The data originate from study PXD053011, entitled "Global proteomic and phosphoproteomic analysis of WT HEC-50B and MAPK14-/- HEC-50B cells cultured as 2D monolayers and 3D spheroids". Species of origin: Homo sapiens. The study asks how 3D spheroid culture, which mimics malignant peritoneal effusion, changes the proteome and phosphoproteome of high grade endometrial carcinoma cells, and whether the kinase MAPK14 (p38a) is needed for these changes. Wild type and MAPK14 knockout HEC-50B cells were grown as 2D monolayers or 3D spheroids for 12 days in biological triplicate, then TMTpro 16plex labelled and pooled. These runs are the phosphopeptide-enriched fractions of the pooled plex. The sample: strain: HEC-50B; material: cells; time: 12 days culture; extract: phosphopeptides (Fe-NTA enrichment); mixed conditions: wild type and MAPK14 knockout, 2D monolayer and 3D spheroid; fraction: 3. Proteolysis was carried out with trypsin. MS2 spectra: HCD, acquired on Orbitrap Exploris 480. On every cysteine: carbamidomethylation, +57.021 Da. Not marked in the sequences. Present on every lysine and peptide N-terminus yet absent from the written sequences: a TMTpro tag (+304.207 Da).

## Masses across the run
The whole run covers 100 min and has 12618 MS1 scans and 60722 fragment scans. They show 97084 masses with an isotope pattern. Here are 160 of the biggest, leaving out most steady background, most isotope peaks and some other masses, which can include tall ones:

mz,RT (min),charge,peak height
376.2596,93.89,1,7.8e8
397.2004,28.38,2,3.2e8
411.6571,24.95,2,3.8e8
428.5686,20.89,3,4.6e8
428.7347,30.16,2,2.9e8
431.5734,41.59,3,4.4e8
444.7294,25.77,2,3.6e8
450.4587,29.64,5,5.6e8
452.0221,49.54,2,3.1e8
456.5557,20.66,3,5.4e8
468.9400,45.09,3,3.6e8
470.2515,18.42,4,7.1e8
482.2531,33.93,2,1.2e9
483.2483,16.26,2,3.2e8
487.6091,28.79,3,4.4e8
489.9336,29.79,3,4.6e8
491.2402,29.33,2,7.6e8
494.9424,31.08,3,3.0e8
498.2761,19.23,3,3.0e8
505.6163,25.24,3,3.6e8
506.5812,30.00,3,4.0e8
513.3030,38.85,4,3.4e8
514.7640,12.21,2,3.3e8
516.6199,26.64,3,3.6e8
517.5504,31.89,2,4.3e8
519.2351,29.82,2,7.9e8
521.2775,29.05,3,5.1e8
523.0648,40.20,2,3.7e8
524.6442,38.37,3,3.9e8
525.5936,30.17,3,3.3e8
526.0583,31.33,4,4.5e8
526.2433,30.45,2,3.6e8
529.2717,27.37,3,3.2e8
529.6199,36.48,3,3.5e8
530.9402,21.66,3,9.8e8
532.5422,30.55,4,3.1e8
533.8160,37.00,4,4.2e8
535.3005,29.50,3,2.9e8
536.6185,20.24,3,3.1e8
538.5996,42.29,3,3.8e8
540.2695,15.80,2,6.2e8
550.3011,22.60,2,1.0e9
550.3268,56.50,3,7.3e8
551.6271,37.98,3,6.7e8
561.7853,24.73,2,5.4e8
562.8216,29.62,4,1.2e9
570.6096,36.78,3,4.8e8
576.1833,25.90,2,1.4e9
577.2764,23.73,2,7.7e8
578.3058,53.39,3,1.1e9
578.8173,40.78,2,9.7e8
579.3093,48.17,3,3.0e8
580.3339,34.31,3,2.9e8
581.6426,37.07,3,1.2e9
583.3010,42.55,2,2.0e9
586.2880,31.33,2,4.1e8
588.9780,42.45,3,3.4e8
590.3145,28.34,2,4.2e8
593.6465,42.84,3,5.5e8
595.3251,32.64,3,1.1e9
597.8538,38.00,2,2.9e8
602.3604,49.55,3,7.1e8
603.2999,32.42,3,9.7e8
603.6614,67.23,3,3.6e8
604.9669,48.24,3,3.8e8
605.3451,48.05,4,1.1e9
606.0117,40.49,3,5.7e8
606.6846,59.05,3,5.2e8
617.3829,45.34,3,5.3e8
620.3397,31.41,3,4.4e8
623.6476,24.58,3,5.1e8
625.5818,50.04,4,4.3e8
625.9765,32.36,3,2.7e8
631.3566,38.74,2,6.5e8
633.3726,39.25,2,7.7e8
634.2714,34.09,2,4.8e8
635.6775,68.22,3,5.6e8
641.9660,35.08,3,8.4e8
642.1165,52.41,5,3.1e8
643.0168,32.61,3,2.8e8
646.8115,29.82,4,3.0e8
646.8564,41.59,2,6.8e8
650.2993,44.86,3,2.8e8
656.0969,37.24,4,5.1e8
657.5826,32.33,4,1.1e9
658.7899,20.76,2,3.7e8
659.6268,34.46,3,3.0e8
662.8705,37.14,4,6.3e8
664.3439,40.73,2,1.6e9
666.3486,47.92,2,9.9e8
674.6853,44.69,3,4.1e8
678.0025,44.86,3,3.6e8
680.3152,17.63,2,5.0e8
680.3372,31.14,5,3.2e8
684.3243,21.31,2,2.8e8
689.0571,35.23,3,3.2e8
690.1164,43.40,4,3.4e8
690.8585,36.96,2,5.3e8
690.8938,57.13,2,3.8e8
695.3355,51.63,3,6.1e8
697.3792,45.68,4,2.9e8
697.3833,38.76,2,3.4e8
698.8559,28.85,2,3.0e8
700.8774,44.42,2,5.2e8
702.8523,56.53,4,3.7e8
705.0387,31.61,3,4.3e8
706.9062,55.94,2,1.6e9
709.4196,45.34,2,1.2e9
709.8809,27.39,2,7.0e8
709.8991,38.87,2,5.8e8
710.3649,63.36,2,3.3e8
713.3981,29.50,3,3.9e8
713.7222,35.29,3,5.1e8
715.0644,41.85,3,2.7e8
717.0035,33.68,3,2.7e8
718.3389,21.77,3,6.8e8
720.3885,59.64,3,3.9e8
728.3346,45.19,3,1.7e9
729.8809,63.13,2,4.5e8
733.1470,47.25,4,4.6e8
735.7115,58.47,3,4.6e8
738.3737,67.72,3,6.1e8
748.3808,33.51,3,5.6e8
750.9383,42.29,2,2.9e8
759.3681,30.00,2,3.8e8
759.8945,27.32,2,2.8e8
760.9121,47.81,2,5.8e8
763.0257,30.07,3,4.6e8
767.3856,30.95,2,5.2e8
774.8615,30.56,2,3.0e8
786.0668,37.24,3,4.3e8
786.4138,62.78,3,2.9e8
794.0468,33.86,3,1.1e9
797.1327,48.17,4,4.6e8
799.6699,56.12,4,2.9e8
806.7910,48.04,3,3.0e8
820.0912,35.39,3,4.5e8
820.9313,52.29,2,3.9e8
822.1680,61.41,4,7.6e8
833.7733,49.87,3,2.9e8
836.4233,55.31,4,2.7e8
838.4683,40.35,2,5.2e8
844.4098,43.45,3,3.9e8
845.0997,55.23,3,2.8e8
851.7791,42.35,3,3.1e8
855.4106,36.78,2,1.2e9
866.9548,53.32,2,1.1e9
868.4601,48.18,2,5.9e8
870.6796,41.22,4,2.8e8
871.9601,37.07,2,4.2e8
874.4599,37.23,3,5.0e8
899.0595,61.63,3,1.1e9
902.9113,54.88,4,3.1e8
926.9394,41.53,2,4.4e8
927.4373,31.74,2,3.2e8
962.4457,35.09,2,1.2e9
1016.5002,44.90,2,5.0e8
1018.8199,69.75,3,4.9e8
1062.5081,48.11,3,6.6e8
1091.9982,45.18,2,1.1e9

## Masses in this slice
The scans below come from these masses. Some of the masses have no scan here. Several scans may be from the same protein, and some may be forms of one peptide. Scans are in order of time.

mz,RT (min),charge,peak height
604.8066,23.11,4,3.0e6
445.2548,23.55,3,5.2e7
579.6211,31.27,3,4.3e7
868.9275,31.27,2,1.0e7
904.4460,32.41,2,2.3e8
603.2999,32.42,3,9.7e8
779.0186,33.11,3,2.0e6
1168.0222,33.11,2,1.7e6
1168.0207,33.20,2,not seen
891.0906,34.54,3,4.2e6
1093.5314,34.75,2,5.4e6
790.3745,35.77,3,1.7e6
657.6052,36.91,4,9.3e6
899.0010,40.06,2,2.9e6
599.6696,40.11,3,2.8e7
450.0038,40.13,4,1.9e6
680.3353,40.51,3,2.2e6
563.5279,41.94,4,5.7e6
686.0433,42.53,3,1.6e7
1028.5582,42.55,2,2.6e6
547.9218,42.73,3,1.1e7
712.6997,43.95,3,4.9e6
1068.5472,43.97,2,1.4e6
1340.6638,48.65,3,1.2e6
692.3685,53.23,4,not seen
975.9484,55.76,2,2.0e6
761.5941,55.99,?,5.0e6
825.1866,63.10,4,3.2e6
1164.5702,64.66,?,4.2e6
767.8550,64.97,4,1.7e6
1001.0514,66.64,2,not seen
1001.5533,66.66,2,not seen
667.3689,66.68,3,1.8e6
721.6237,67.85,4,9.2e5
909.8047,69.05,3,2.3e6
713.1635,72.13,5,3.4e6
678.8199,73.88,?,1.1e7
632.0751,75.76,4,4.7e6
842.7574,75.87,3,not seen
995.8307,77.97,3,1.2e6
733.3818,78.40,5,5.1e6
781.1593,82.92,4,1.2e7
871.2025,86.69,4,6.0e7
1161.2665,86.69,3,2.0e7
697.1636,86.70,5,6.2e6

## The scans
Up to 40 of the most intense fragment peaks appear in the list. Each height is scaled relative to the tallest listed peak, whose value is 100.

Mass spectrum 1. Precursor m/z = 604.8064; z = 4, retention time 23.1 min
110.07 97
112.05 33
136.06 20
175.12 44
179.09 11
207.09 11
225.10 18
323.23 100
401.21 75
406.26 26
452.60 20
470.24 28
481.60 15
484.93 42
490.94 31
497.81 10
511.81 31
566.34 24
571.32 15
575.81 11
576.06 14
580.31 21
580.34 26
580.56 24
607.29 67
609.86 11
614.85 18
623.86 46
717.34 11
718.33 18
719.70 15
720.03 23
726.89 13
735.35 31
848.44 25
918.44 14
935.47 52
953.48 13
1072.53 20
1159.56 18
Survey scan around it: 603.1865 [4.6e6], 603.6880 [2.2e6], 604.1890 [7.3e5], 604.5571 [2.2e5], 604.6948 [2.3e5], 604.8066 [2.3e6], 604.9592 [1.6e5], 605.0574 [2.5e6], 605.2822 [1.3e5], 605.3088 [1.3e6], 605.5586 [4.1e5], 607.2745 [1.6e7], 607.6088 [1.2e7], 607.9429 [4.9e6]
Match: unidentified

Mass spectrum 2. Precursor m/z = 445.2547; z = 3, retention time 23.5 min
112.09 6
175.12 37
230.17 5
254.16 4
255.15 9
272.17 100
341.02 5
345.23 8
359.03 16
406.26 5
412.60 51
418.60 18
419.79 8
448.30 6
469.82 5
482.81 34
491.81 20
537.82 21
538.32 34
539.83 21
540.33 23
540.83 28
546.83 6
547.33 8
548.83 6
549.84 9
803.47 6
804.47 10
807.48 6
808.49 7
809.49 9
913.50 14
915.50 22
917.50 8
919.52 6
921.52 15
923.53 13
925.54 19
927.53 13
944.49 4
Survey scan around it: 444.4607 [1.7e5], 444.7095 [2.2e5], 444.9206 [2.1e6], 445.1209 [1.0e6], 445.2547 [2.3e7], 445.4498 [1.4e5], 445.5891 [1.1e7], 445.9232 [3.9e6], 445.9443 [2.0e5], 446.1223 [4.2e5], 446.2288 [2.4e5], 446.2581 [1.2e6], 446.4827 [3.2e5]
Match: no confident match

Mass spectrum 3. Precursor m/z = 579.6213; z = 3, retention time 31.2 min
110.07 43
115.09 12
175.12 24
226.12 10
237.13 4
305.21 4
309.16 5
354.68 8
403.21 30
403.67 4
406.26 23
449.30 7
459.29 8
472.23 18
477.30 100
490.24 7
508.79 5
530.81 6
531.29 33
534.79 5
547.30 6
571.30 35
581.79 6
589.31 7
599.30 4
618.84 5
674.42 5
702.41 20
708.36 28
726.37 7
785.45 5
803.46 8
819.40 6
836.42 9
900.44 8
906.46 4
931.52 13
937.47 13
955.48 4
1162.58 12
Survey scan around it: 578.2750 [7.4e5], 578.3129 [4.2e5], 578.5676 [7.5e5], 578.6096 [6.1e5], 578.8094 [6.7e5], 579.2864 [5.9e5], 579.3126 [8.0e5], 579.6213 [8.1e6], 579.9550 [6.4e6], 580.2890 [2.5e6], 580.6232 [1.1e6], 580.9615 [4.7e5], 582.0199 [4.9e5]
Match: TAPQTQHVS[+79.9663]PMR
Conf.: 0.99
Fragment assignments:
477.30 b2
110.07 imm. H
571.30 y5-H3PO4
403.21 y3
708.36 y6-H3PO4
175.12 y1
406.26 b1
702.41 b4
472.23 y4-H3PO4
937.47 y8-H3PO4
931.52 b6
1162.58 y10-H3PO4
226.12 internal PQ
836.42 y7-H3PO4
803.46 b5
459.29 b2-H2O
354.68 y6-H3PO4++
449.30 a2
581.79 y10-H3PO4++
618.84 b9-H3PO4++
674.42 a4
534.79 b7++
785.45 b5-H2O
403.67 y6++
305.21 whole tag
237.13 internal HV

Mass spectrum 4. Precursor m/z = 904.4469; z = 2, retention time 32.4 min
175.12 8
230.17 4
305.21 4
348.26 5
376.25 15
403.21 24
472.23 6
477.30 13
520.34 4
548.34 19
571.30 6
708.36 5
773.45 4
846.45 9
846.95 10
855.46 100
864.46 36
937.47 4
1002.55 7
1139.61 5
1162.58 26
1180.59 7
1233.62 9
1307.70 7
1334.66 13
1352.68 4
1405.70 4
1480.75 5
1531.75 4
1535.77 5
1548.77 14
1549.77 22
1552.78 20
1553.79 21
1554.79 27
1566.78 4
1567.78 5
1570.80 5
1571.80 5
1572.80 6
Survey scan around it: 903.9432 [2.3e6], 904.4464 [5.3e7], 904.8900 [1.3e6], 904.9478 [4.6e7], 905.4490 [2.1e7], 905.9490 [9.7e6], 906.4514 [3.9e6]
Against scan 3, the neutral mass is about 71.04 Da heavier. Shared peaks include that scan's y1 and y3. Shifted by that mass: that scan's b1 to 477.30 (b2 here), b2 to 548.34 (b3 here), b4 to 773.45 (b5 here), b6 to 1002.55 (b7 here).
Match: ATAPQTQHVS[+79.9663]PMR
Conf.: 0.99
Fragment assignments:
855.46 p-H3PO4++
1162.58 y10-H3PO4
403.21 y3
548.34 b3
376.25 b1
477.30 b2
1334.66 y12-H3PO4
1233.62 y11-H3PO4
175.12 y1
1002.55 b7
1307.70 b10-H3PO4
472.23 y4-H3PO4
571.30 y5-H3PO4
1139.61 b8
708.36 y6-H3PO4
348.26 a1
520.34 a3
937.47 y8-H3PO4
305.21 whole tag
773.45 b5

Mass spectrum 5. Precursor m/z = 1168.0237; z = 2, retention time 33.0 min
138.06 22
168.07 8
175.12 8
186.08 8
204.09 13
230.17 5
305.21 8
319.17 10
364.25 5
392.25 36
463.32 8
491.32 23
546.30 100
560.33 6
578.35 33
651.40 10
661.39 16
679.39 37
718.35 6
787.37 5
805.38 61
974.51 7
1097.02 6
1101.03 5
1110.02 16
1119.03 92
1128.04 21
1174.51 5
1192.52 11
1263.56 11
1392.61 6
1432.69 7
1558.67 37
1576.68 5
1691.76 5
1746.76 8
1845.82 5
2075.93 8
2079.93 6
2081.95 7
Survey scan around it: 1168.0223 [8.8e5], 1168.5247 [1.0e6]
Match: SVSTPS[+79.9663]EAGSQDSGDGAVGSR
Conf.: 0.95
Could also be: SVST[+79.9663]PSEAGSQDSGDGAVGSR [0.05]
Fragment assignments, taking the likeliest candidate:
546.30 y6
1119.03 p-H3PO4++
805.38 y9
1558.67 y17-H3PO4
679.39 b4
392.25 b1
578.35 b3
491.32 b2
661.39 b4-H2O
1263.56 y14
1192.52 y13
319.17 y3
651.40 a4
305.21 whole tag
1746.76 y19-H3PO4
175.12 y1
463.32 a2
974.51 b7-H3PO4
1432.69 b12-H3PO4
718.35 y8
560.33 b3-H2O
1845.82 y20-H3PO4
364.25 a1
1691.76 b15-H3PO4
1174.51 y13-H2O
787.37 y9-H2O

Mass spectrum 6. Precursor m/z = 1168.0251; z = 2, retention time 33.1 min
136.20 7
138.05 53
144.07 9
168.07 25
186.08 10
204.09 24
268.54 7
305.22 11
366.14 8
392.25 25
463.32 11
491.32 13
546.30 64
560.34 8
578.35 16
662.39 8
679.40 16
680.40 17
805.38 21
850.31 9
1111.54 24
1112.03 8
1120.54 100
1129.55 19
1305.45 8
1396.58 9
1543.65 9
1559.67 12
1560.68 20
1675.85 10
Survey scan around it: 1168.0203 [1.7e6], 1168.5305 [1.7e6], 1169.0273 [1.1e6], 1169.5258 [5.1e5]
Same precursor as scan 5 and at about the same time. Shared peaks include that scan's b1, b2, b3, b4, y6 and y9.
Match: SVSTPS[+79.9663]EAGSQDSGDGAVGSR
Conf.: 0.50
Could also be: SVSTPSEAGS[+79.9663]QDSGDGAVGSR [0.35]
Fragment assignments, taking the likeliest candidate:
546.30 y6
392.25 b1
805.38 y9
578.35 b3
679.40 b4
491.32 b2
463.32 a2
305.22 whole tag
560.34 b3-H2O

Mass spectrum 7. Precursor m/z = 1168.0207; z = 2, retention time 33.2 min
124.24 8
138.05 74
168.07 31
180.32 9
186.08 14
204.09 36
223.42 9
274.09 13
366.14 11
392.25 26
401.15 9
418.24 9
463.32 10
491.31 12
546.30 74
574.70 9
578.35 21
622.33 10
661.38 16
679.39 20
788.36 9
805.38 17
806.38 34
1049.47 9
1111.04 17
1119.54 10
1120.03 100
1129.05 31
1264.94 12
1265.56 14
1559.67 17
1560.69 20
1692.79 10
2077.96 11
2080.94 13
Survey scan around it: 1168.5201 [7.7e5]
Same precursor as scan 5 and at about the same time. Recurring here: that scan's b1, b2, b3, b4, y6 and y9.
Match: SVSTPS[+79.9663]EAGSQDSGDGAVGSR
Conf.: 0.55
Could also be: SVSTPSEAGS[+79.9663]QDSGDGAVGSR [0.25]; SVST[+79.9663]PSEAGSQDSGDGAVGSR [0.05]
Fragment assignments, taking the likeliest candidate:
546.30 y6
392.25 b1
578.35 b3
679.39 b4
805.38 y9
661.38 b4-H2O
491.31 b2
463.32 a2
418.24 y4

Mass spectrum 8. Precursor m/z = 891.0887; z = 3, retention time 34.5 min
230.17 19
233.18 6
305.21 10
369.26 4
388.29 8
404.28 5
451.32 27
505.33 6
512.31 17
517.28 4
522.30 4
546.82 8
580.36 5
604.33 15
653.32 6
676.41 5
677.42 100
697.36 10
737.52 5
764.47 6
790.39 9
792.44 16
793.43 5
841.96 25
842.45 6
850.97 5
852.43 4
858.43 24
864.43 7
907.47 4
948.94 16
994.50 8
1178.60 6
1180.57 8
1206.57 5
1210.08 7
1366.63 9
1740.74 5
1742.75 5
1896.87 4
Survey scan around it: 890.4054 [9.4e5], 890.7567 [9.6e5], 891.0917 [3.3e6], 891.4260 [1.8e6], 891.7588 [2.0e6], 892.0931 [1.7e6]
Match: KGNDS[+79.9663]DGEGESDDPEK
Conf.: 0.99
Fragment assignments:
677.42 y3
451.32 y1
858.43 p-H3PO4+++
512.31 b4++
792.44 y4
948.94 b13-H3PO4++
604.33 b6-H3PO4++
697.36 b8-H3PO4++
305.21 whole tag
790.39 b10-H3PO4++
1366.63 y10
546.82 b5-H3PO4++
994.50 y6
1180.57 y8
653.32 b6++
737.52 b1
580.36 y2
1896.87 b13-H3PO4
907.47 y5
369.26 b1++

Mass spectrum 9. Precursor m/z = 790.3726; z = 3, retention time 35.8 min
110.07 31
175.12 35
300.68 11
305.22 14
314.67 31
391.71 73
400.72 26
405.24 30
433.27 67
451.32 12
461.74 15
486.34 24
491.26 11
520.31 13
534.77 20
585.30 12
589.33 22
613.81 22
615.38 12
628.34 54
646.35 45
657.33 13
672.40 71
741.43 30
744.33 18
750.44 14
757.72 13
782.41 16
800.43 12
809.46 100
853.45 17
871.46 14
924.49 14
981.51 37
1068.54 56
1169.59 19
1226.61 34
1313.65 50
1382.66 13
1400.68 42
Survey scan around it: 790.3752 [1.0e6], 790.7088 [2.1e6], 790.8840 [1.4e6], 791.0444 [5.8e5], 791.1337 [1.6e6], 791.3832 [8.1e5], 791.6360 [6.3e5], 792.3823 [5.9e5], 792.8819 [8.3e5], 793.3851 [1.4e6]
Match: QSS[+79.9663]GPGASSGTSGDHGELVVR
Conf.: 0.95
Fragment assignments:
809.46 y7
672.40 y6
433.27 b1
1068.54 y10
1313.65 y13
646.35 b4-H3PO4
1400.68 y14
981.51 y9
175.12 y1
1226.61 y12
110.07 imm. H
405.24 y7++
486.34 y4
613.81 y12++
589.33 b3-H3PO4
534.77 y10++
1169.59 y11
744.33 b4
871.46 b7-H3PO4
924.49 y8
305.22 whole tag
520.31 b2
757.72 p-H3PO4+++
1382.66 y14-H2O
657.33 y13++
585.30 y11++
800.43 b6-H3PO4
615.38 y5
491.26 y9++

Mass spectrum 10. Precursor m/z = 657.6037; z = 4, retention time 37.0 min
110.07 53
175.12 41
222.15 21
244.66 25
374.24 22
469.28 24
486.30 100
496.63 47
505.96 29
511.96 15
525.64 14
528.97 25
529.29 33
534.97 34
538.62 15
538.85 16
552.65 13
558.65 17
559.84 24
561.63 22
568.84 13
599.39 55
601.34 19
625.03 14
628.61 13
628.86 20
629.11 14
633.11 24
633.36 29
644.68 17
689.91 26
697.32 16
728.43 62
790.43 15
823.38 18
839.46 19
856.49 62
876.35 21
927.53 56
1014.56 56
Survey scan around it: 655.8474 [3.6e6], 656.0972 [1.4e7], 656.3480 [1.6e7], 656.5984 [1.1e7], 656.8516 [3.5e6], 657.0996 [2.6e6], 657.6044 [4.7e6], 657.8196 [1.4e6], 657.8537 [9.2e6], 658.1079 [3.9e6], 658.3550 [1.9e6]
Match: RKNS[+79.9663]TGSGHSAQELPTIR
Conf.: 0.90
Could also be: RKNSTGS[+79.9663]GHSAQELPTIR [0.05]
Fragment assignments, taking the likeliest candidate:
486.30 y4
728.43 y6
856.49 y7
1014.56 y9
927.53 y8
599.39 y5
110.07 imm. H
175.12 y1
633.36 p-H3PO4++++ iso1
689.91 b8-H3PO4++
469.28 y4-NH3
633.11 p-H3PO4++++
839.46 y7-NH3
538.85 b4-H3PO4++
538.62 b9+++

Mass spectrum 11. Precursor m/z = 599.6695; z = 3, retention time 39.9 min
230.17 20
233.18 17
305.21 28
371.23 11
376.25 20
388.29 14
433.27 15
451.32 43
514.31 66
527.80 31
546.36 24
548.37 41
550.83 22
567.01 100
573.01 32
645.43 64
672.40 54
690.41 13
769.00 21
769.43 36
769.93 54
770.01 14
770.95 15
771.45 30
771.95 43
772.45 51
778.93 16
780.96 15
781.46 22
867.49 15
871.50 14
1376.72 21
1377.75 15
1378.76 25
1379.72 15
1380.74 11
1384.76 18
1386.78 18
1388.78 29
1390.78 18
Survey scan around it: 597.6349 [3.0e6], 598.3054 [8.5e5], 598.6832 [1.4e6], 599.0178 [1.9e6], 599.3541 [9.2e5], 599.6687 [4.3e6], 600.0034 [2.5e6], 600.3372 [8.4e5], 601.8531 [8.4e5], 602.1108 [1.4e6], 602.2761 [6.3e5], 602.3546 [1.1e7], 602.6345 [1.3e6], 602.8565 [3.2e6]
Match: AGLGS[+79.9663]PERPPK
Conf.: 0.99
Fragment assignments:
567.01 p-H3PO4+++
514.31 y6++
645.43 y3
672.40 b5-H3PO4
451.32 y1
548.37 y2
527.80 b8-H3PO4++
305.21 whole tag
546.36 b3
376.25 b1
433.27 b2

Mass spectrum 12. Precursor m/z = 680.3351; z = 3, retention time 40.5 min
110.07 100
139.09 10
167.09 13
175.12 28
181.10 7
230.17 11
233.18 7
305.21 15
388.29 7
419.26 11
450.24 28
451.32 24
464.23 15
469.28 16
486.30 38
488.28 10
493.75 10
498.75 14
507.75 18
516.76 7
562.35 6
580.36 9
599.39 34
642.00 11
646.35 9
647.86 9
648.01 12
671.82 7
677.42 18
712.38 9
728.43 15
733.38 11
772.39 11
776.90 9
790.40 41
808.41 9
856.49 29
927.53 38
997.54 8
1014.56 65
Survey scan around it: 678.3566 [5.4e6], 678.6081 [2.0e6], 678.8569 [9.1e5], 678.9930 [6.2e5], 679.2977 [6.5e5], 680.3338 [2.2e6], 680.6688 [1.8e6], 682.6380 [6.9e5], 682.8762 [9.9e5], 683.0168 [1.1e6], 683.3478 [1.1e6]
Relative to scan 10, the neutral mass is about 588.40 Da lighter. Shared peaks include that scan's y1, y4, y5, y6, y7, y8 and y9.
Match: NS[+79.9663]TGSGHSAQELPTIR
Conf.: 0.75
Could also be: NST[+79.9663]GSGHSAQELPTIR [0.10]; NSTGS[+79.9663]GHSAQELPTIR [0.10]
Fragment assignments, taking the likeliest candidate:
110.07 imm. H
1014.56 y9
790.40 b6-H3PO4
927.53 y8
486.30 y4
599.39 y5
856.49 y7
175.12 y1
507.75 b8-H3PO4++
469.28 y4-NH3
305.21 whole tag
464.23 b7-H3PO4++
728.43 y6
419.26 b1
733.38 b5-H3PO4
488.28 b2-H3PO4
646.35 b4-H3PO4
997.54 y9-NH3
671.82 b11-H3PO4++

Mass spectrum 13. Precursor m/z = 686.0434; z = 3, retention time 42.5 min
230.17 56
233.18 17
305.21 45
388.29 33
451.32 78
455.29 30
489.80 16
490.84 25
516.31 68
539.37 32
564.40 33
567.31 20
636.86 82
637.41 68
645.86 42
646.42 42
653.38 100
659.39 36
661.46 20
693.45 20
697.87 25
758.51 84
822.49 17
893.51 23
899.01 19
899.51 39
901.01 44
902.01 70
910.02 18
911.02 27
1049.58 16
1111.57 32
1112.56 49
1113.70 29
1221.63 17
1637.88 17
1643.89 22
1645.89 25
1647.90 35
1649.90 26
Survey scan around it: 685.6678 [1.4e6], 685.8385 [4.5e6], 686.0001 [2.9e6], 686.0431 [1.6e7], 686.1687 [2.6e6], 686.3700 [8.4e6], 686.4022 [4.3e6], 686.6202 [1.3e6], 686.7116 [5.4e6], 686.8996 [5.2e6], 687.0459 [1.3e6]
Match: KGDS[+79.9663]SAEELK
Conf.: 0.90
Could also be: KGDSS[+79.9663]AEELK [0.05]
Fragment assignments, taking the likeliest candidate:
653.38 p-H3PO4+++
451.32 y1
305.21 whole tag
564.40 y2
455.29 b3++
697.87 b8-H3PO4++
693.45 y3
1221.63 y9-H3PO4
822.49 y4
1049.58 y7-H3PO4
489.80 b4-H3PO4++

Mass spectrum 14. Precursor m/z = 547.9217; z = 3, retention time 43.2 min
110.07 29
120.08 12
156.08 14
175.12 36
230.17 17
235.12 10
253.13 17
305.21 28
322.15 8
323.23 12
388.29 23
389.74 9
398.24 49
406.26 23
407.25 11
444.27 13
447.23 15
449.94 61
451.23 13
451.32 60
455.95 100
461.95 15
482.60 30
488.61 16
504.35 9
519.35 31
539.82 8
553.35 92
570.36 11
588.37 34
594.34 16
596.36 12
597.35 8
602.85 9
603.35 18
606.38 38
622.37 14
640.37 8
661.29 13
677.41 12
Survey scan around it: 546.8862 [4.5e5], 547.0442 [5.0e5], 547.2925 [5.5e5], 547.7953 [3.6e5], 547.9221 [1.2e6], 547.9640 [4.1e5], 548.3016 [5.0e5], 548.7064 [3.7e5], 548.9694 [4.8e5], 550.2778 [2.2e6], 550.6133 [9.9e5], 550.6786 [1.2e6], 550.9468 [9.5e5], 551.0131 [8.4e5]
Match: unknown

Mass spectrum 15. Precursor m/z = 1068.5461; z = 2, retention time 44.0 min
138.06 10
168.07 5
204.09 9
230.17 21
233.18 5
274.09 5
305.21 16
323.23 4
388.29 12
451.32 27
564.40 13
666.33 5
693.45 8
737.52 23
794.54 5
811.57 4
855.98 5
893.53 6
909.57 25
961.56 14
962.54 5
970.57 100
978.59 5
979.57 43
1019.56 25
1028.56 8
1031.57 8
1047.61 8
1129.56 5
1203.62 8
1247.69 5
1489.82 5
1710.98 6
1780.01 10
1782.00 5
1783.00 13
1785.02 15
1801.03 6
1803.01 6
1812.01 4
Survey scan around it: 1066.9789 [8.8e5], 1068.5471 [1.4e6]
Against scan 13, the neutral mass is about 79.97 Da heavier. Shared peaks include scan 13's y1, y2 and y3.
Match: KGDS[+79.9663]S[+79.9663]AEELK
Conf.: 0.99
Fragment assignments:
451.32 y1
909.57 b3
1019.56 p-H3PO4++
737.52 b1
305.21 whole tag
564.40 y2
693.45 y3
893.53 y5
962.54 y6-H3PO4
794.54 b2
978.59 b4-H3PO4

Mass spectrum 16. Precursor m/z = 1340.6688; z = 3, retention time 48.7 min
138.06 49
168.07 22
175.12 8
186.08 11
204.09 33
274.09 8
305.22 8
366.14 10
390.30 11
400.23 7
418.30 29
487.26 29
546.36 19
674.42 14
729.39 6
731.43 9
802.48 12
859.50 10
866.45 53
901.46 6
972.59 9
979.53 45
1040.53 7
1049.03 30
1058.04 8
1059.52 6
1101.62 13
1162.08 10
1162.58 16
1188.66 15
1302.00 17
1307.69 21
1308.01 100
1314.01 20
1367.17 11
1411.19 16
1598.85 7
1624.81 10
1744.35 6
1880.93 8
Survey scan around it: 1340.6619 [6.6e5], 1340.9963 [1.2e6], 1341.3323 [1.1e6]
Match: LQQGAGLESPQGQPEPGAAS[+79.9663]PQRQQDLHLESPQR with an M+1 precursor
Conf.: 0.98
Fragment assignments:
866.45 y7
979.53 y8
1049.03 y19-H3PO4++
487.26 y4
418.30 b1
546.36 b2
1162.58 y21-H3PO4++ iso1
1188.66 b9
674.42 b3
1101.62 b8
802.48 b5
1367.17 y25-H3PO4++
390.30 a1
1162.08 y21-H3PO4++
859.50 b6
731.43 b4
175.12 y1
305.22 whole tag
400.23 y3
1598.85 b13
729.39 y6

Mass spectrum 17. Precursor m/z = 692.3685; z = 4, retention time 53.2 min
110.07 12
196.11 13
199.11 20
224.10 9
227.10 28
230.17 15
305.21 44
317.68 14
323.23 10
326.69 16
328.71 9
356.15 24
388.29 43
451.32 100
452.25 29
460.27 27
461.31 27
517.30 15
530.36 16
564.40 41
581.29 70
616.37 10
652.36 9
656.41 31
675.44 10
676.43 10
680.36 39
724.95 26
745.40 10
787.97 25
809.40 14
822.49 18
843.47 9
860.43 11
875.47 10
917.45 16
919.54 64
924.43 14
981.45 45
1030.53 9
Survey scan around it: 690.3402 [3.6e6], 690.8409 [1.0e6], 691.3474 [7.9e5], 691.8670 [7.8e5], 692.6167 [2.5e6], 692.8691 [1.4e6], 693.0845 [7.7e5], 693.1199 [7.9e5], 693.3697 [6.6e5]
Match: M[+15.9949]EVEDGLGS[+79.9663]PKPEEIK
Conf.: 0.99
Fragment assignments:
451.32 y1
581.29 b2
919.54 y5
981.45 b6
305.21 whole tag
564.40 y2
680.36 b3
452.25 b1
227.10 internal PE
460.27 y5++
724.95 y7++
787.97 y9-H3PO4++
356.15 internal PEE
199.11 internal PE-CO
822.49 y4
917.45 b6-CH4SO
530.36 internal PK
517.30 b2-CH4SO
809.40 b4
924.43 b5
860.43 b5-CH4SO
676.43 y6++
616.37 b3-CH4SO
675.44 y3-H2O
745.40 b4-CH4SO
875.47 b11-H3PO4++
652.36 a3

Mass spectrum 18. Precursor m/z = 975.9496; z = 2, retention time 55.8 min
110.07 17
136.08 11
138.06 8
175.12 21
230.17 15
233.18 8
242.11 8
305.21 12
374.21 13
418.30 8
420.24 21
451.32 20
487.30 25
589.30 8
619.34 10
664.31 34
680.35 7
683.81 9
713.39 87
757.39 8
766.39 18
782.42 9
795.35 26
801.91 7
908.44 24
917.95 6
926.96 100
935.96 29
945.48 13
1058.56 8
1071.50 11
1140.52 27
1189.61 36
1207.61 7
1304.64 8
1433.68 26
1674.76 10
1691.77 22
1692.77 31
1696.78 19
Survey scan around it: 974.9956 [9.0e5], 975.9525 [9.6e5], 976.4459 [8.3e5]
Match: DEDMLYS[+79.9663]PELAQR
Conf.: 0.99
Fragment assignments:
926.96 p-H3PO4++
713.39 y6
1189.61 y10-H3PO4
664.31 b3
1140.52 b7-H3PO4
1433.68 y12-H3PO4
795.35 b4
487.30 y4
908.44 b5
175.12 y1
420.24 b1
374.21 y3
945.48 y8-H3PO4
305.21 whole tag
136.08 imm. Y
1071.50 b6
782.42 y7-H3PO4
1058.56 y9-H3PO4
1304.64 y11-H3PO4

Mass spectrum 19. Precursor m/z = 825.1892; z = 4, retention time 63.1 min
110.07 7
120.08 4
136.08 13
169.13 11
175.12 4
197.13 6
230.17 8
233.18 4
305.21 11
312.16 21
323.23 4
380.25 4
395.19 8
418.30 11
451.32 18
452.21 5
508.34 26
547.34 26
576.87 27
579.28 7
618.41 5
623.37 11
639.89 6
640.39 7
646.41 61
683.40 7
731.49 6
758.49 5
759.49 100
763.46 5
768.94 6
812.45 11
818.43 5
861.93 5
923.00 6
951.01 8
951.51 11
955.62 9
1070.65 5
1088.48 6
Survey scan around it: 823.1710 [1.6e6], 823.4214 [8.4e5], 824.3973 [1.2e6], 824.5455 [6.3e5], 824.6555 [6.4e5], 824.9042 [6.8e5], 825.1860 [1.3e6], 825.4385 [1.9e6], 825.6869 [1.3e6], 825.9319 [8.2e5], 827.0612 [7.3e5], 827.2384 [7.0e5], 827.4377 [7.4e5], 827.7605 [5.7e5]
Match: IEVLPVDTGAGGY[+79.9663]SGNSGSPKN[+0.9840]GK
Conf.: 0.85
Fragment assignments:
759.49 b4
646.41 b3
576.87 y5++
508.34 y2
547.34 b2
312.16 internal PVD
451.32 y1
136.08 imm. Y
169.13 internal PV-CO
418.30 b1
623.37 y3
305.21 whole tag
812.45 y11-H2O++
955.62 b6
640.39 y7-H2O++ iso1
683.40 y8-H2O++
639.89 y7-H2O++
768.94 y10-H2O++
197.13 internal PV
618.41 a3
1070.65 b7

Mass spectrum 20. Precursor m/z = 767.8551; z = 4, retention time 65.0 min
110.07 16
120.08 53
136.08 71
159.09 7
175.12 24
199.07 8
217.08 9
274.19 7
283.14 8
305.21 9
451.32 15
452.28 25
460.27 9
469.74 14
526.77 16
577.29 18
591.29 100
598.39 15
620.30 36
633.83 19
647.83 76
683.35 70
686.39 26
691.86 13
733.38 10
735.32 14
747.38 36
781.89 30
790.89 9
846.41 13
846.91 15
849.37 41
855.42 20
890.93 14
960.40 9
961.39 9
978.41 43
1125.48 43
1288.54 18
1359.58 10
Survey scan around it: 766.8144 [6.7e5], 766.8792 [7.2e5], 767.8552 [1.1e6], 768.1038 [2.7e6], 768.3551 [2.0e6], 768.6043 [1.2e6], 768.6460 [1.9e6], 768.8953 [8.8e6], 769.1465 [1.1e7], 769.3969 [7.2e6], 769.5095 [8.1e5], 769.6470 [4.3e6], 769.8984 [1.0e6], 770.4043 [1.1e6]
Match: FPHHDNELAQSEAYFENDCWVR
Conf.: 0.99
Fragment assignments:
591.29 b7++
647.83 b8++
136.08 imm. Y
683.35 b9++
120.08 imm. F
1125.48 y8
978.41 y7
849.37 y6
620.30 y4
747.38 b10++
781.89 b11-H2O++
686.39 b3
452.28 b1
175.12 y1
855.42 b12++
1288.54 y9
526.77 b6++
110.07 imm. H
846.91 b12-NH3++
735.32 y5
890.93 b13++
469.74 b5++
846.41 b12-H2O++
1359.58 y10
217.08 internal SE
961.39 y7-NH3
960.40 y7-H2O
305.21 whole tag
460.27 y3
790.89 b11++
199.07 internal SE-H2O
159.09 imm. W
274.19 y2

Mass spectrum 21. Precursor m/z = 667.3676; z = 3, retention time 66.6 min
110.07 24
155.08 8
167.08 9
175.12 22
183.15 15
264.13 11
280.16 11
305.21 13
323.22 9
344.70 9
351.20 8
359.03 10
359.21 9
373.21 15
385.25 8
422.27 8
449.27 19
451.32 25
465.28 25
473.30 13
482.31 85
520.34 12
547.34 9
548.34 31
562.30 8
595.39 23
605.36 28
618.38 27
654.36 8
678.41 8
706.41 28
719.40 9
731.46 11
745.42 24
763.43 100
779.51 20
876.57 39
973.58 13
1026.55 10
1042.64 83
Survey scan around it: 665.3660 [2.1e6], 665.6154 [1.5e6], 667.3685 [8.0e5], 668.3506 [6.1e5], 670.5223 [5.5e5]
Match: SGVGTGPPS[+79.9663]PIALPPLR
Conf.: 0.99
Fragment assignments:
763.43 b6
482.31 y4
1042.64 y10-H3PO4
876.57 y8
548.34 b3
706.41 b5
605.36 b4
465.28 y4-NH3
745.42 b6-H2O
595.39 y5
175.12 y1
779.51 y7
449.27 b2
305.21 whole tag
473.30 y9-H3PO4++
520.34 a3
1026.55 b9-H3PO4
385.25 y3
678.41 a5
562.30 y10-NH3++
155.08 internal GP

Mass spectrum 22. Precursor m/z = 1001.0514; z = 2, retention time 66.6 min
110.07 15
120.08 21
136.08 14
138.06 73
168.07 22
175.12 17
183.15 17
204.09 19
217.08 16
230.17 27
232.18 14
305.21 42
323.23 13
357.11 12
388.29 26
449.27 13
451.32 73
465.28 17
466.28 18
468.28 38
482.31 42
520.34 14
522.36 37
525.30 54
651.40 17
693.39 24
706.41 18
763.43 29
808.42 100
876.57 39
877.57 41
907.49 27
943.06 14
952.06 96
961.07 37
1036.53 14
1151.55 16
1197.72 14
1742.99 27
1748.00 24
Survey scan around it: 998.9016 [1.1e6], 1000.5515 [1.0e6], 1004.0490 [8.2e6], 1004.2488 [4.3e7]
Match: SGVGTGPPS[+79.9663]PIALPPLR with an M+1 precursor
Conf.: 0.90
Fragment assignments:
305.21 whole tag
482.31 y4
877.57 y8 iso1
876.57 y8
763.43 b6
706.41 b5
175.12 y1
465.28 y4-NH3
520.34 a3
449.27 b2

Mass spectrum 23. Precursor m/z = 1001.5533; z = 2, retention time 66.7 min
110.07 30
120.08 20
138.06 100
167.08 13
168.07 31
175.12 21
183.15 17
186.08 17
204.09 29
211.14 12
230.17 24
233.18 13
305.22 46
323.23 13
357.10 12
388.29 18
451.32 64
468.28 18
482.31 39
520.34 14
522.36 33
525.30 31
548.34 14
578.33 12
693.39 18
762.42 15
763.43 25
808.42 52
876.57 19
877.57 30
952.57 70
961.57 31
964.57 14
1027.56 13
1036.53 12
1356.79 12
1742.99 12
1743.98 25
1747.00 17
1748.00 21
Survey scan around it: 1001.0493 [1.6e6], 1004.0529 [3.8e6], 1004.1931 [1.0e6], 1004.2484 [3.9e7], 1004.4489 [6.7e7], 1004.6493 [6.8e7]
Match: SGVGTGPPS[+79.9663]PIALPPLR with an M+2 precursor
Conf.: 0.85
Fragment assignments:
305.22 whole tag
482.31 y4
877.57 y8 iso1
763.43 b6
175.12 y1
876.57 y8
548.34 b3
520.34 a3

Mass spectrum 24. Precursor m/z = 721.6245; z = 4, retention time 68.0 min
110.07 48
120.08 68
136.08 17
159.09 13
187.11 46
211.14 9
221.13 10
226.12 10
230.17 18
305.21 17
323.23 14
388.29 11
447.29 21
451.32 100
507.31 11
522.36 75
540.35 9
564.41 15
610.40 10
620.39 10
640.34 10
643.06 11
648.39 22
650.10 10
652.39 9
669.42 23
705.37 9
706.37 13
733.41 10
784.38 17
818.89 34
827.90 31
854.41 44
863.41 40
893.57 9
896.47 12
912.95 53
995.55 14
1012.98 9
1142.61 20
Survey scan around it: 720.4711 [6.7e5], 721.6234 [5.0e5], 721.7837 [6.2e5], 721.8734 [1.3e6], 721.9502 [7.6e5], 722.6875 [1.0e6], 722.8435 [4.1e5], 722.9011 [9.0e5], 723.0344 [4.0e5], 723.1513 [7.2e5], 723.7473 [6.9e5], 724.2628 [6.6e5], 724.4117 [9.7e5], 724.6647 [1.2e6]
Match: TTPEYVFHCQSAVMSATFAK
Conf.: 0.99
Fragment assignments:
451.32 y1
522.36 y2
120.08 imm. F
912.95 b13++
110.07 imm. H
854.41 b12-H2O++
863.41 b12++
818.89 b11-H2O++
827.90 b11++
669.42 y3
1142.61 b7
784.38 b10++
305.21 whole tag
136.08 imm. Y
995.55 b6
896.47 b5
507.31 b2
733.41 b4
640.34 b8++
652.39 y3-NH3
1012.98 b15-H2O++

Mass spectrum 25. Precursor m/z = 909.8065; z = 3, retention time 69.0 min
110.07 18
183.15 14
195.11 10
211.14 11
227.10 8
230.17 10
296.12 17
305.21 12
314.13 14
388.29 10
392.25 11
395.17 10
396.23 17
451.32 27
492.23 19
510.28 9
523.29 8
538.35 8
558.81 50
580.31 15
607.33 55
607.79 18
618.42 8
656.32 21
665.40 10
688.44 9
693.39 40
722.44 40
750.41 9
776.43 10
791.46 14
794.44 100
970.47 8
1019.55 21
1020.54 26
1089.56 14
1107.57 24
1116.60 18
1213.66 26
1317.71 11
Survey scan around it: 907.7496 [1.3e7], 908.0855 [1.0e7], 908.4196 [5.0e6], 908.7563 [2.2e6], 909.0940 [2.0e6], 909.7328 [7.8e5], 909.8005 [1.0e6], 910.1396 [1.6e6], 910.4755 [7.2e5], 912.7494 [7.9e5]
Match: SMGLTPESPIVPPPMS[+79.9663]PSSK
Conf.: 0.99
Fragment assignments:
794.44 b5
607.33 y9-H3PO4++
558.81 y8-H3PO4++
722.44 y4
693.39 b4
451.32 y1
1020.54 b7
1213.66 y9-H3PO4
1107.57 b8
656.32 y9++
1019.55 y7-H3PO4
607.79 y8++
1116.60 y8-H3PO4
296.12 internal PES-H2O
396.23 y5-H3PO4++
580.31 b3
183.15 internal PI-CO
1089.56 b8-H2O
314.13 internal PES
791.46 y5-H3PO4
305.21 whole tag
211.14 internal PI
1317.71 b10
392.25 b1
665.40 a4
195.11 internal PP
776.43 b5-H2O
510.28 y7-H3PO4++
538.35 y2
227.10 internal PE
523.29 b2

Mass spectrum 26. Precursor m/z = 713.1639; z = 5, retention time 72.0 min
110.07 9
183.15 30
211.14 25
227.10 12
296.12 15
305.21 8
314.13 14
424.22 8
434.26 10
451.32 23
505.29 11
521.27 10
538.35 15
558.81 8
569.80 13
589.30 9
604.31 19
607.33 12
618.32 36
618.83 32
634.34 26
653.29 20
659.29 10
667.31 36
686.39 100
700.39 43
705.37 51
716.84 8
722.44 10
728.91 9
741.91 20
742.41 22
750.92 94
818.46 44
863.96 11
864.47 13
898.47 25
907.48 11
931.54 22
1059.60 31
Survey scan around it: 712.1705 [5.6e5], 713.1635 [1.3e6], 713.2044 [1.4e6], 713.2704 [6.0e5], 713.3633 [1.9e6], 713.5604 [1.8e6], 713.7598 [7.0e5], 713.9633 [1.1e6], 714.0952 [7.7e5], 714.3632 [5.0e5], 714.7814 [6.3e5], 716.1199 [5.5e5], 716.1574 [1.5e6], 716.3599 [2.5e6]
Match: EAEALLQSMGLTPES[+79.9663]PIVPPPMS[+79.9663]PSSK
Conf.: 0.40
Could also be: EAEALLQSMGLT[+79.9663]PESPIVPPPMS[+79.9663]PSSK [0.25]; EAEALLQS[+79.9663]MGLTPESPIVPPPMS[+79.9663]PSSK [0.20]
Fragment assignments, taking the likeliest candidate:
705.37 b4
818.46 b5
1059.60 b7
634.34 b3
451.32 y1
931.54 b6
538.35 y2
607.33 y9-H3PO4++
505.29 b2
434.26 b1
722.44 y4
305.21 whole tag
558.81 y8-H3PO4++

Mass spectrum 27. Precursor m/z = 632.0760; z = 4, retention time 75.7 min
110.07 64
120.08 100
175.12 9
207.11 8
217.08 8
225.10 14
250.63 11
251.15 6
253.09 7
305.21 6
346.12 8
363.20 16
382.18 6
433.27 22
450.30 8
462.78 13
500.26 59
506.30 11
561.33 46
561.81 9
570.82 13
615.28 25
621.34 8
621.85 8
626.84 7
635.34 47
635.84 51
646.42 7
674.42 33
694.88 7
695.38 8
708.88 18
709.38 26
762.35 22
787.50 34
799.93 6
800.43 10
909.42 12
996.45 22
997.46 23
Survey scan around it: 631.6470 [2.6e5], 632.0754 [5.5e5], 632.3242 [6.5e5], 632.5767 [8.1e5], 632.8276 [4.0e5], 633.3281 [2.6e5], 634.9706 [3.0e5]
Match: QQILHSEEFLSFFDHSTR
Conf.: 0.99
Fragment assignments:
120.08 imm. F
110.07 imm. H
500.26 y4
635.84 b8++ iso1
635.34 b8++
561.33 b2
787.50 b4
674.42 b3
709.38 b9++ iso1
615.28 y5
997.46 y8 iso1
996.45 y8
762.35 y6
433.27 b1
708.88 b9++
363.20 y3
225.10 internal HS
570.82 b7++
462.78 b5++
909.42 y7
506.30 b6++
250.63 y4++
800.43 b11-H2O++ iso1
175.12 y1
561.81 b7-H2O++
217.08 internal SE
346.12 internal SEE
646.42 a3
253.09 internal DH
305.21 whole tag
799.93 b11-H2O++
251.15 internal LH

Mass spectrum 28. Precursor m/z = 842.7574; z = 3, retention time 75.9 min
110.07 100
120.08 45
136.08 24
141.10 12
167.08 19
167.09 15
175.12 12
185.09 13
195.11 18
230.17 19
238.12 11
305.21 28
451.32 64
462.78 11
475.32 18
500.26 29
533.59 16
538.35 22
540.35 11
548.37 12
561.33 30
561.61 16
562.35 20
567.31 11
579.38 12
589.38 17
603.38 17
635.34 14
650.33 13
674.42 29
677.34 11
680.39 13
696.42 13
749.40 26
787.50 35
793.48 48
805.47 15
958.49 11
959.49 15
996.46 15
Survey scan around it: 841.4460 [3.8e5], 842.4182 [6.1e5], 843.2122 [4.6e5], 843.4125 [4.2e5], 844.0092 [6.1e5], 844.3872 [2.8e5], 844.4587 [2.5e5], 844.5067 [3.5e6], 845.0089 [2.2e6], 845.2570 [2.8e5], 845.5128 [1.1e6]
Match: QQILHSEEFLSFFDHSTR with an M+1 precursor
Conf.: 0.75
Fragment assignments:
110.07 imm. H
120.08 imm. F
787.50 b4
561.33 b2
500.26 y4
674.42 b3
305.21 whole tag
996.46 y8
635.34 b8++
175.12 y1
462.78 b5++

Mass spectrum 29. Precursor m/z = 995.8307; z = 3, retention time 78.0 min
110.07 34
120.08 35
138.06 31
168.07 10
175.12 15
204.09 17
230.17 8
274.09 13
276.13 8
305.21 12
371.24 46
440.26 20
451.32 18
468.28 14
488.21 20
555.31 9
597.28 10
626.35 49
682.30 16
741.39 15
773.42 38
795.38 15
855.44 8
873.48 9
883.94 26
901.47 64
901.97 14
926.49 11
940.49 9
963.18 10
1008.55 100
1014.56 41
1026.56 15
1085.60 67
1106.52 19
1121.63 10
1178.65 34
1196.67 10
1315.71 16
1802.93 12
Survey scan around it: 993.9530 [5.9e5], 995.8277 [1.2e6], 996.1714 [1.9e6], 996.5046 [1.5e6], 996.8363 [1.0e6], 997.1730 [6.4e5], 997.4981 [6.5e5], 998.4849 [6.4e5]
Match: YSAFQLAPFQDHGLPAVSVDS[+79.9663]PVR
Conf.: 0.98
Fragment assignments:
1008.55 y10-H3PO4
1085.60 b7
901.47 b5
626.35 b3
371.24 y3
1014.56 b6
773.42 b4
120.08 imm. F
110.07 imm. H
1178.65 y12-H3PO4
883.94 b13++
440.26 y4-H3PO4
488.21 internal PFQD
1106.52 y10
1315.71 y13-H3PO4
682.30 internal PFQDHG
175.12 y1
741.39 y7-H3PO4
468.28 b1
901.97 y17-H3PO4++
1802.93 y17-H3PO4
305.21 whole tag
1121.63 y11-H3PO4
963.18 p-H3PO4+++
873.48 a5
555.31 b2
940.49 b14++
855.44 b12++
276.13 internal FQ

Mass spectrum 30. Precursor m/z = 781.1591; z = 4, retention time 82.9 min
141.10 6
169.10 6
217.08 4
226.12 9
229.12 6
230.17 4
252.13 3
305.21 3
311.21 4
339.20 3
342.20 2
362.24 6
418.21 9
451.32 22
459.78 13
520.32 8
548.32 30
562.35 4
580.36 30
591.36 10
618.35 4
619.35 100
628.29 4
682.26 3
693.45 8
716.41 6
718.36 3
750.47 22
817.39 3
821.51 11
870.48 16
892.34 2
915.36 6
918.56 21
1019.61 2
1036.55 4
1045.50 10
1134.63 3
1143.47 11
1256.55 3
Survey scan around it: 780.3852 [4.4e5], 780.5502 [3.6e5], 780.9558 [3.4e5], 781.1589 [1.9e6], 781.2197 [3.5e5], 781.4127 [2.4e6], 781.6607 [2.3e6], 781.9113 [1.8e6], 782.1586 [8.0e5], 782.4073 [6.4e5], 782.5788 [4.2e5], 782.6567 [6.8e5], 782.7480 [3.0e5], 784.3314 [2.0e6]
Match: GWAPPGPS[+79.9663]PSSGALDLLDTPAGLEK
Conf.: 0.70
Could also be: GWAPPGPSPSS[+79.9663]GALDLLDTPAGLEK [0.15]; GWAPPGPSPS[+79.9663]SGALDLLDTPAGLEK [0.10]
Fragment assignments, taking the likeliest candidate:
619.35 b3
580.36 y2
548.32 b2
750.47 y4
451.32 y1
918.56 y6
870.48 b6
459.78 y6++
821.51 y5
591.36 a3
226.12 internal PAG
520.32 a2
693.45 y3
362.24 b1
169.10 internal AP
141.10 internal AP-CO
716.41 b4
229.12 internal LD
562.35 y2-H2O
1036.55 b8-H3PO4
217.08 internal DT
1134.63 y8
305.21 whole tag
252.13 internal PPG
339.20 internal PAGL
342.20 internal LDL
1019.61 y7

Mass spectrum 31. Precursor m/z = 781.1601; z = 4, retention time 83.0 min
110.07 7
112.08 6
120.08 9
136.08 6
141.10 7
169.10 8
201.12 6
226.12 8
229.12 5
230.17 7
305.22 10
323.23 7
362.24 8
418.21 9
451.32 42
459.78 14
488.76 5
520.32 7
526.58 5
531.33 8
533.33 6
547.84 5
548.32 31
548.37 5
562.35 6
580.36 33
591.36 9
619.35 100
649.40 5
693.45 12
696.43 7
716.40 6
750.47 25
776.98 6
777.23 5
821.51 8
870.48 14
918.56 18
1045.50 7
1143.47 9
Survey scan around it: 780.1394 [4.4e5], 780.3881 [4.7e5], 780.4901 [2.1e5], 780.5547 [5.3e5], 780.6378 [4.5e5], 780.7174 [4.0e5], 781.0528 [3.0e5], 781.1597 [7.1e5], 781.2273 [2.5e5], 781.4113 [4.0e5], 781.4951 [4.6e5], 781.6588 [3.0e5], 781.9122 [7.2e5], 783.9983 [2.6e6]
Match: GWAPPGPS[+79.9663]PSSGALDLLDTPAGLEK
Conf.: 0.55
Could also be: GWAPPGPSPSSGALDLLDT[+79.9663]PAGLEK [0.15]; GWAPPGPSPS[+79.9663]SGALDLLDTPAGLEK [0.10]; GWAPPGPSPSS[+79.9663]GALDLLDTPAGLEK [0.10]
Fragment assignments, taking the likeliest candidate:
619.35 b3
451.32 y1
580.36 y2
548.32 b2
750.47 y4
918.56 y6
459.78 y6++
870.48 b6
693.45 y3
305.22 whole tag
591.36 a3
362.24 b1
226.12 internal PAG
821.51 y5
169.10 internal AP
520.32 a2
141.10 internal AP-CO
716.40 b4
562.35 y2-H2O
201.12 internal LD-CO
229.12 internal LD

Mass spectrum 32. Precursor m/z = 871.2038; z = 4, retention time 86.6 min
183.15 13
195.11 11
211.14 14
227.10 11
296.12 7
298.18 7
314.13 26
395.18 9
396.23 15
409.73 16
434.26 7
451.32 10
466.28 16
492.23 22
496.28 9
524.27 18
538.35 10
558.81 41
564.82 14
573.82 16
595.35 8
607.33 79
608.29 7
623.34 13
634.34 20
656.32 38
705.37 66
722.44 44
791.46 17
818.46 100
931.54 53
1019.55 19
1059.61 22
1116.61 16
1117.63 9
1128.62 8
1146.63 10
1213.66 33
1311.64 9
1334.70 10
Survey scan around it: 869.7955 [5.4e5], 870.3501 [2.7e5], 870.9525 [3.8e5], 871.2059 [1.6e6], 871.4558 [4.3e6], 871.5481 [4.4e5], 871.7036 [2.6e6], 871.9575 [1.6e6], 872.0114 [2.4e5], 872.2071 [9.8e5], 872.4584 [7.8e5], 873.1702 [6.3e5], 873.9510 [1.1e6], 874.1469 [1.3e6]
Relative to scan 25, the neutral mass is about 754.39 Da heavier. The peaks in common include scan 25's y1, y2, y4 and y9++. Shifted by that mass: scan 25's b1 to 1146.63 (b8 here), b3 to 1334.70 (b10 here).
Match: EAEALLQSMGLTPESPIVPPPMS[+79.9663]PSSK
Conf.: 0.99
Fragment assignments:
818.46 b5
607.33 y9-H3PO4++
705.37 b4
931.54 b6
722.44 y4
558.81 y8-H3PO4++
656.32 y9++
1213.66 y9-H3PO4
314.13 internal PES
1059.61 b7
634.34 b3
1019.55 y7-H3PO4
524.27 internal PESPI
791.46 y5-H3PO4
1116.61 y8-H3PO4
396.23 y5-H3PO4++
211.14 internal PI
623.34 internal PESPIV
183.15 internal PI-CO
227.10 internal PE
195.11 internal PP
451.32 y1
538.35 y2
1334.70 b10
1146.63 b8
1311.64 y9
1128.62 b8-H2O
298.18 internal SPI
296.12 internal PES-H2O
434.26 b1

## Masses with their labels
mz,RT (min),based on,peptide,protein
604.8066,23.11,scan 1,unknown,-
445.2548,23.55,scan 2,unknown,-
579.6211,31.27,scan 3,TAPQTQHVS[+79.9663]PMR,EEF1D
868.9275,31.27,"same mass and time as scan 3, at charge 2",TAPQTQHVS[+79.9663]PMR,EEF1D
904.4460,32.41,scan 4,ATAPQTQHVS[+79.9663]PMR,EEF1D
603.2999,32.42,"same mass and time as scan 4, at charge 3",ATAPQTQHVS[+79.9663]PMR,EEF1D
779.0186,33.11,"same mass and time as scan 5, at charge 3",SVSTPS[+79.9663]EAGSQDSGDGAVGSR (site uncertain),DYNC1I2 (or a close relative)
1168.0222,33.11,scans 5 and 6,SVSTPS[+79.9663]EAGSQDSGDGAVGSR (site uncertain),DYNC1I2 (or a close relative)
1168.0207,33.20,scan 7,SVSTPS[+79.9663]EAGSQDSGDGAVGSR (site uncertain),DYNC1I2 (or a close relative)
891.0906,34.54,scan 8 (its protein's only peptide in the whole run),KGNDS[+79.9663]DGEGESDDPEK,VPS4B (rests on one peptide)
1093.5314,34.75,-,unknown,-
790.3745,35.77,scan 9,QSS[+79.9663]GPGASSGTSGDHGELVVR,a variant or close relative of EEF1D
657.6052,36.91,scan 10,RKNS[+79.9663]TGSGHSAQELPTIR (site uncertain),URI1
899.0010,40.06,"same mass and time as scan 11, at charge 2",AGLGS[+79.9663]PERPPK,CCDC86
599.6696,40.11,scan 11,AGLGS[+79.9663]PERPPK,CCDC86
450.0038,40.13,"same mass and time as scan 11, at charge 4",AGLGS[+79.9663]PERPPK,CCDC86
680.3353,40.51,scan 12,NS[+79.9663]TGSGHSAQELPTIR (site uncertain),URI1
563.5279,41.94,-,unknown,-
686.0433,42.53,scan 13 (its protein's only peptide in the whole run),KGDS[+79.9663]SAEELK (site uncertain),RPL13 (rests on one peptide)
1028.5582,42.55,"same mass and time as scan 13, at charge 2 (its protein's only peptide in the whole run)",KGDS[+79.9663]SAEELK (site uncertain),RPL13 (rests on one peptide)
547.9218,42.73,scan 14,unknown,-
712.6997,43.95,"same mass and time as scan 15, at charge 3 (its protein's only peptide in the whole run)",KGDS[+79.9663]S[+79.9663]AEELK,RPL13 (rests on one peptide)
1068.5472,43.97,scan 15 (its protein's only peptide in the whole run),KGDS[+79.9663]S[+79.9663]AEELK,RPL13 (rests on one peptide)
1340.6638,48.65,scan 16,LQQGAGLESPQGQPEPGAAS[+79.9663]PQRQQDLHLESPQR with an M+1 precursor,CCDC86
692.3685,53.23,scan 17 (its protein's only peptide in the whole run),M[+15.9949]EVEDGLGS[+79.9663]PKPEEIK,MED13L (rests on one peptide)
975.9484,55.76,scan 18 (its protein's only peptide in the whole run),DEDMLYS[+79.9663]PELAQR,WBP11 (rests on one peptide)
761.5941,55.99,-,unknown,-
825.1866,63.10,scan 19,IEVLPVDTGAGGY[+79.9663]SGNSGSPKN[+0.9840]GK,USP6NL
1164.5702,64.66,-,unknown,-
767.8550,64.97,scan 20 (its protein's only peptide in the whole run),FPHHDNELAQSEAYFENDCWVR,CARS1 (rests on one peptide)
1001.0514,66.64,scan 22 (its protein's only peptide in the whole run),SGVGTGPPS[+79.9663]PIALPPLR with an M+1 precursor,DYRK2 (rests on one peptide)
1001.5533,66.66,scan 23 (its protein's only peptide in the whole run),SGVGTGPPS[+79.9663]PIALPPLR with an M+2 precursor,DYRK2 (rests on one peptide)
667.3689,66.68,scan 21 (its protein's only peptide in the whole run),SGVGTGPPS[+79.9663]PIALPPLR,DYRK2 (rests on one peptide)
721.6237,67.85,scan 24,TTPEYVFHCQSAVMSATFAK,DYNC1I2 (or a close relative)
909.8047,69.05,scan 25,SMGLTPESPIVPPPMS[+79.9663]PSSK,DYNC1I2
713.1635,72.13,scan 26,EAEALLQSMGLTPES[+79.9663]PIVPPPMS[+79.9663]PSSK (site uncertain),DYNC1I2
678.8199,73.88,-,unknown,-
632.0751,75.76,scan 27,QQILHSEEFLSFFDHSTR,DYNC1I2 (or a close relative)
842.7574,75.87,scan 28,QQILHSEEFLSFFDHSTR with an M+1 precursor (uncertain),"DYNC1I2 (or a close relative), if the peptide is right"
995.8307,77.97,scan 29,YSAFQLAPFQDHGLPAVSVDS[+79.9663]PVR,USP6NL
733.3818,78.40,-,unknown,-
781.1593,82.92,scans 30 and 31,GWAPPGPS[+79.9663]PSSGALDLLDTPAGLEK (site uncertain),ZMYM3
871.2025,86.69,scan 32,EAEALLQSMGLTPESPIVPPPMS[+79.9663]PSSK,DYNC1I2
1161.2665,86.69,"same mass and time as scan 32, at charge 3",EAEALLQSMGLTPESPIVPPPMS[+79.9663]PSSK,DYNC1I2
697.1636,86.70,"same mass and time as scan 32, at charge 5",EAEALLQSMGLTPESPIVPPPMS[+79.9663]PSSK,DYNC1I2

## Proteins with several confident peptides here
- Scans 3, 4 and 9: 3 peptides of Elongation factor 1-delta (EEF1D, P29692) or of its close relatives.
- Scans 5, 6, 7, 24, 25, 26, 27 and 32: 5 peptides of Isoform 2B of Cytoplasmic dynein 1 intermediate chain 2 (DYNC1I2, Q13409-2). These scans cover residues 59-106, 208-225 and 317-336 of its 632 residues. 3 of the peptides could also come from a close relative. Scan 28 may belong here too.
- Scans 10 and 12: 2 peptides of Unconventional prefoldin RPB5 interactor 1 (URI1, O94763). These scans cover residues 369-386 of its 535 residues.
- Scans 11 and 16: 2 peptides of Coiled-coil domain-containing protein 86 (CCDC86, Q9H6F5). These scans cover residues 54-64 and 72-105 of its 360 residues.
- Scans 19 and 29: 2 peptides of USP6 N-terminal-like protein (USP6NL, Q92738). These scans cover residues 698-721 and 764-787 of its 828 residues.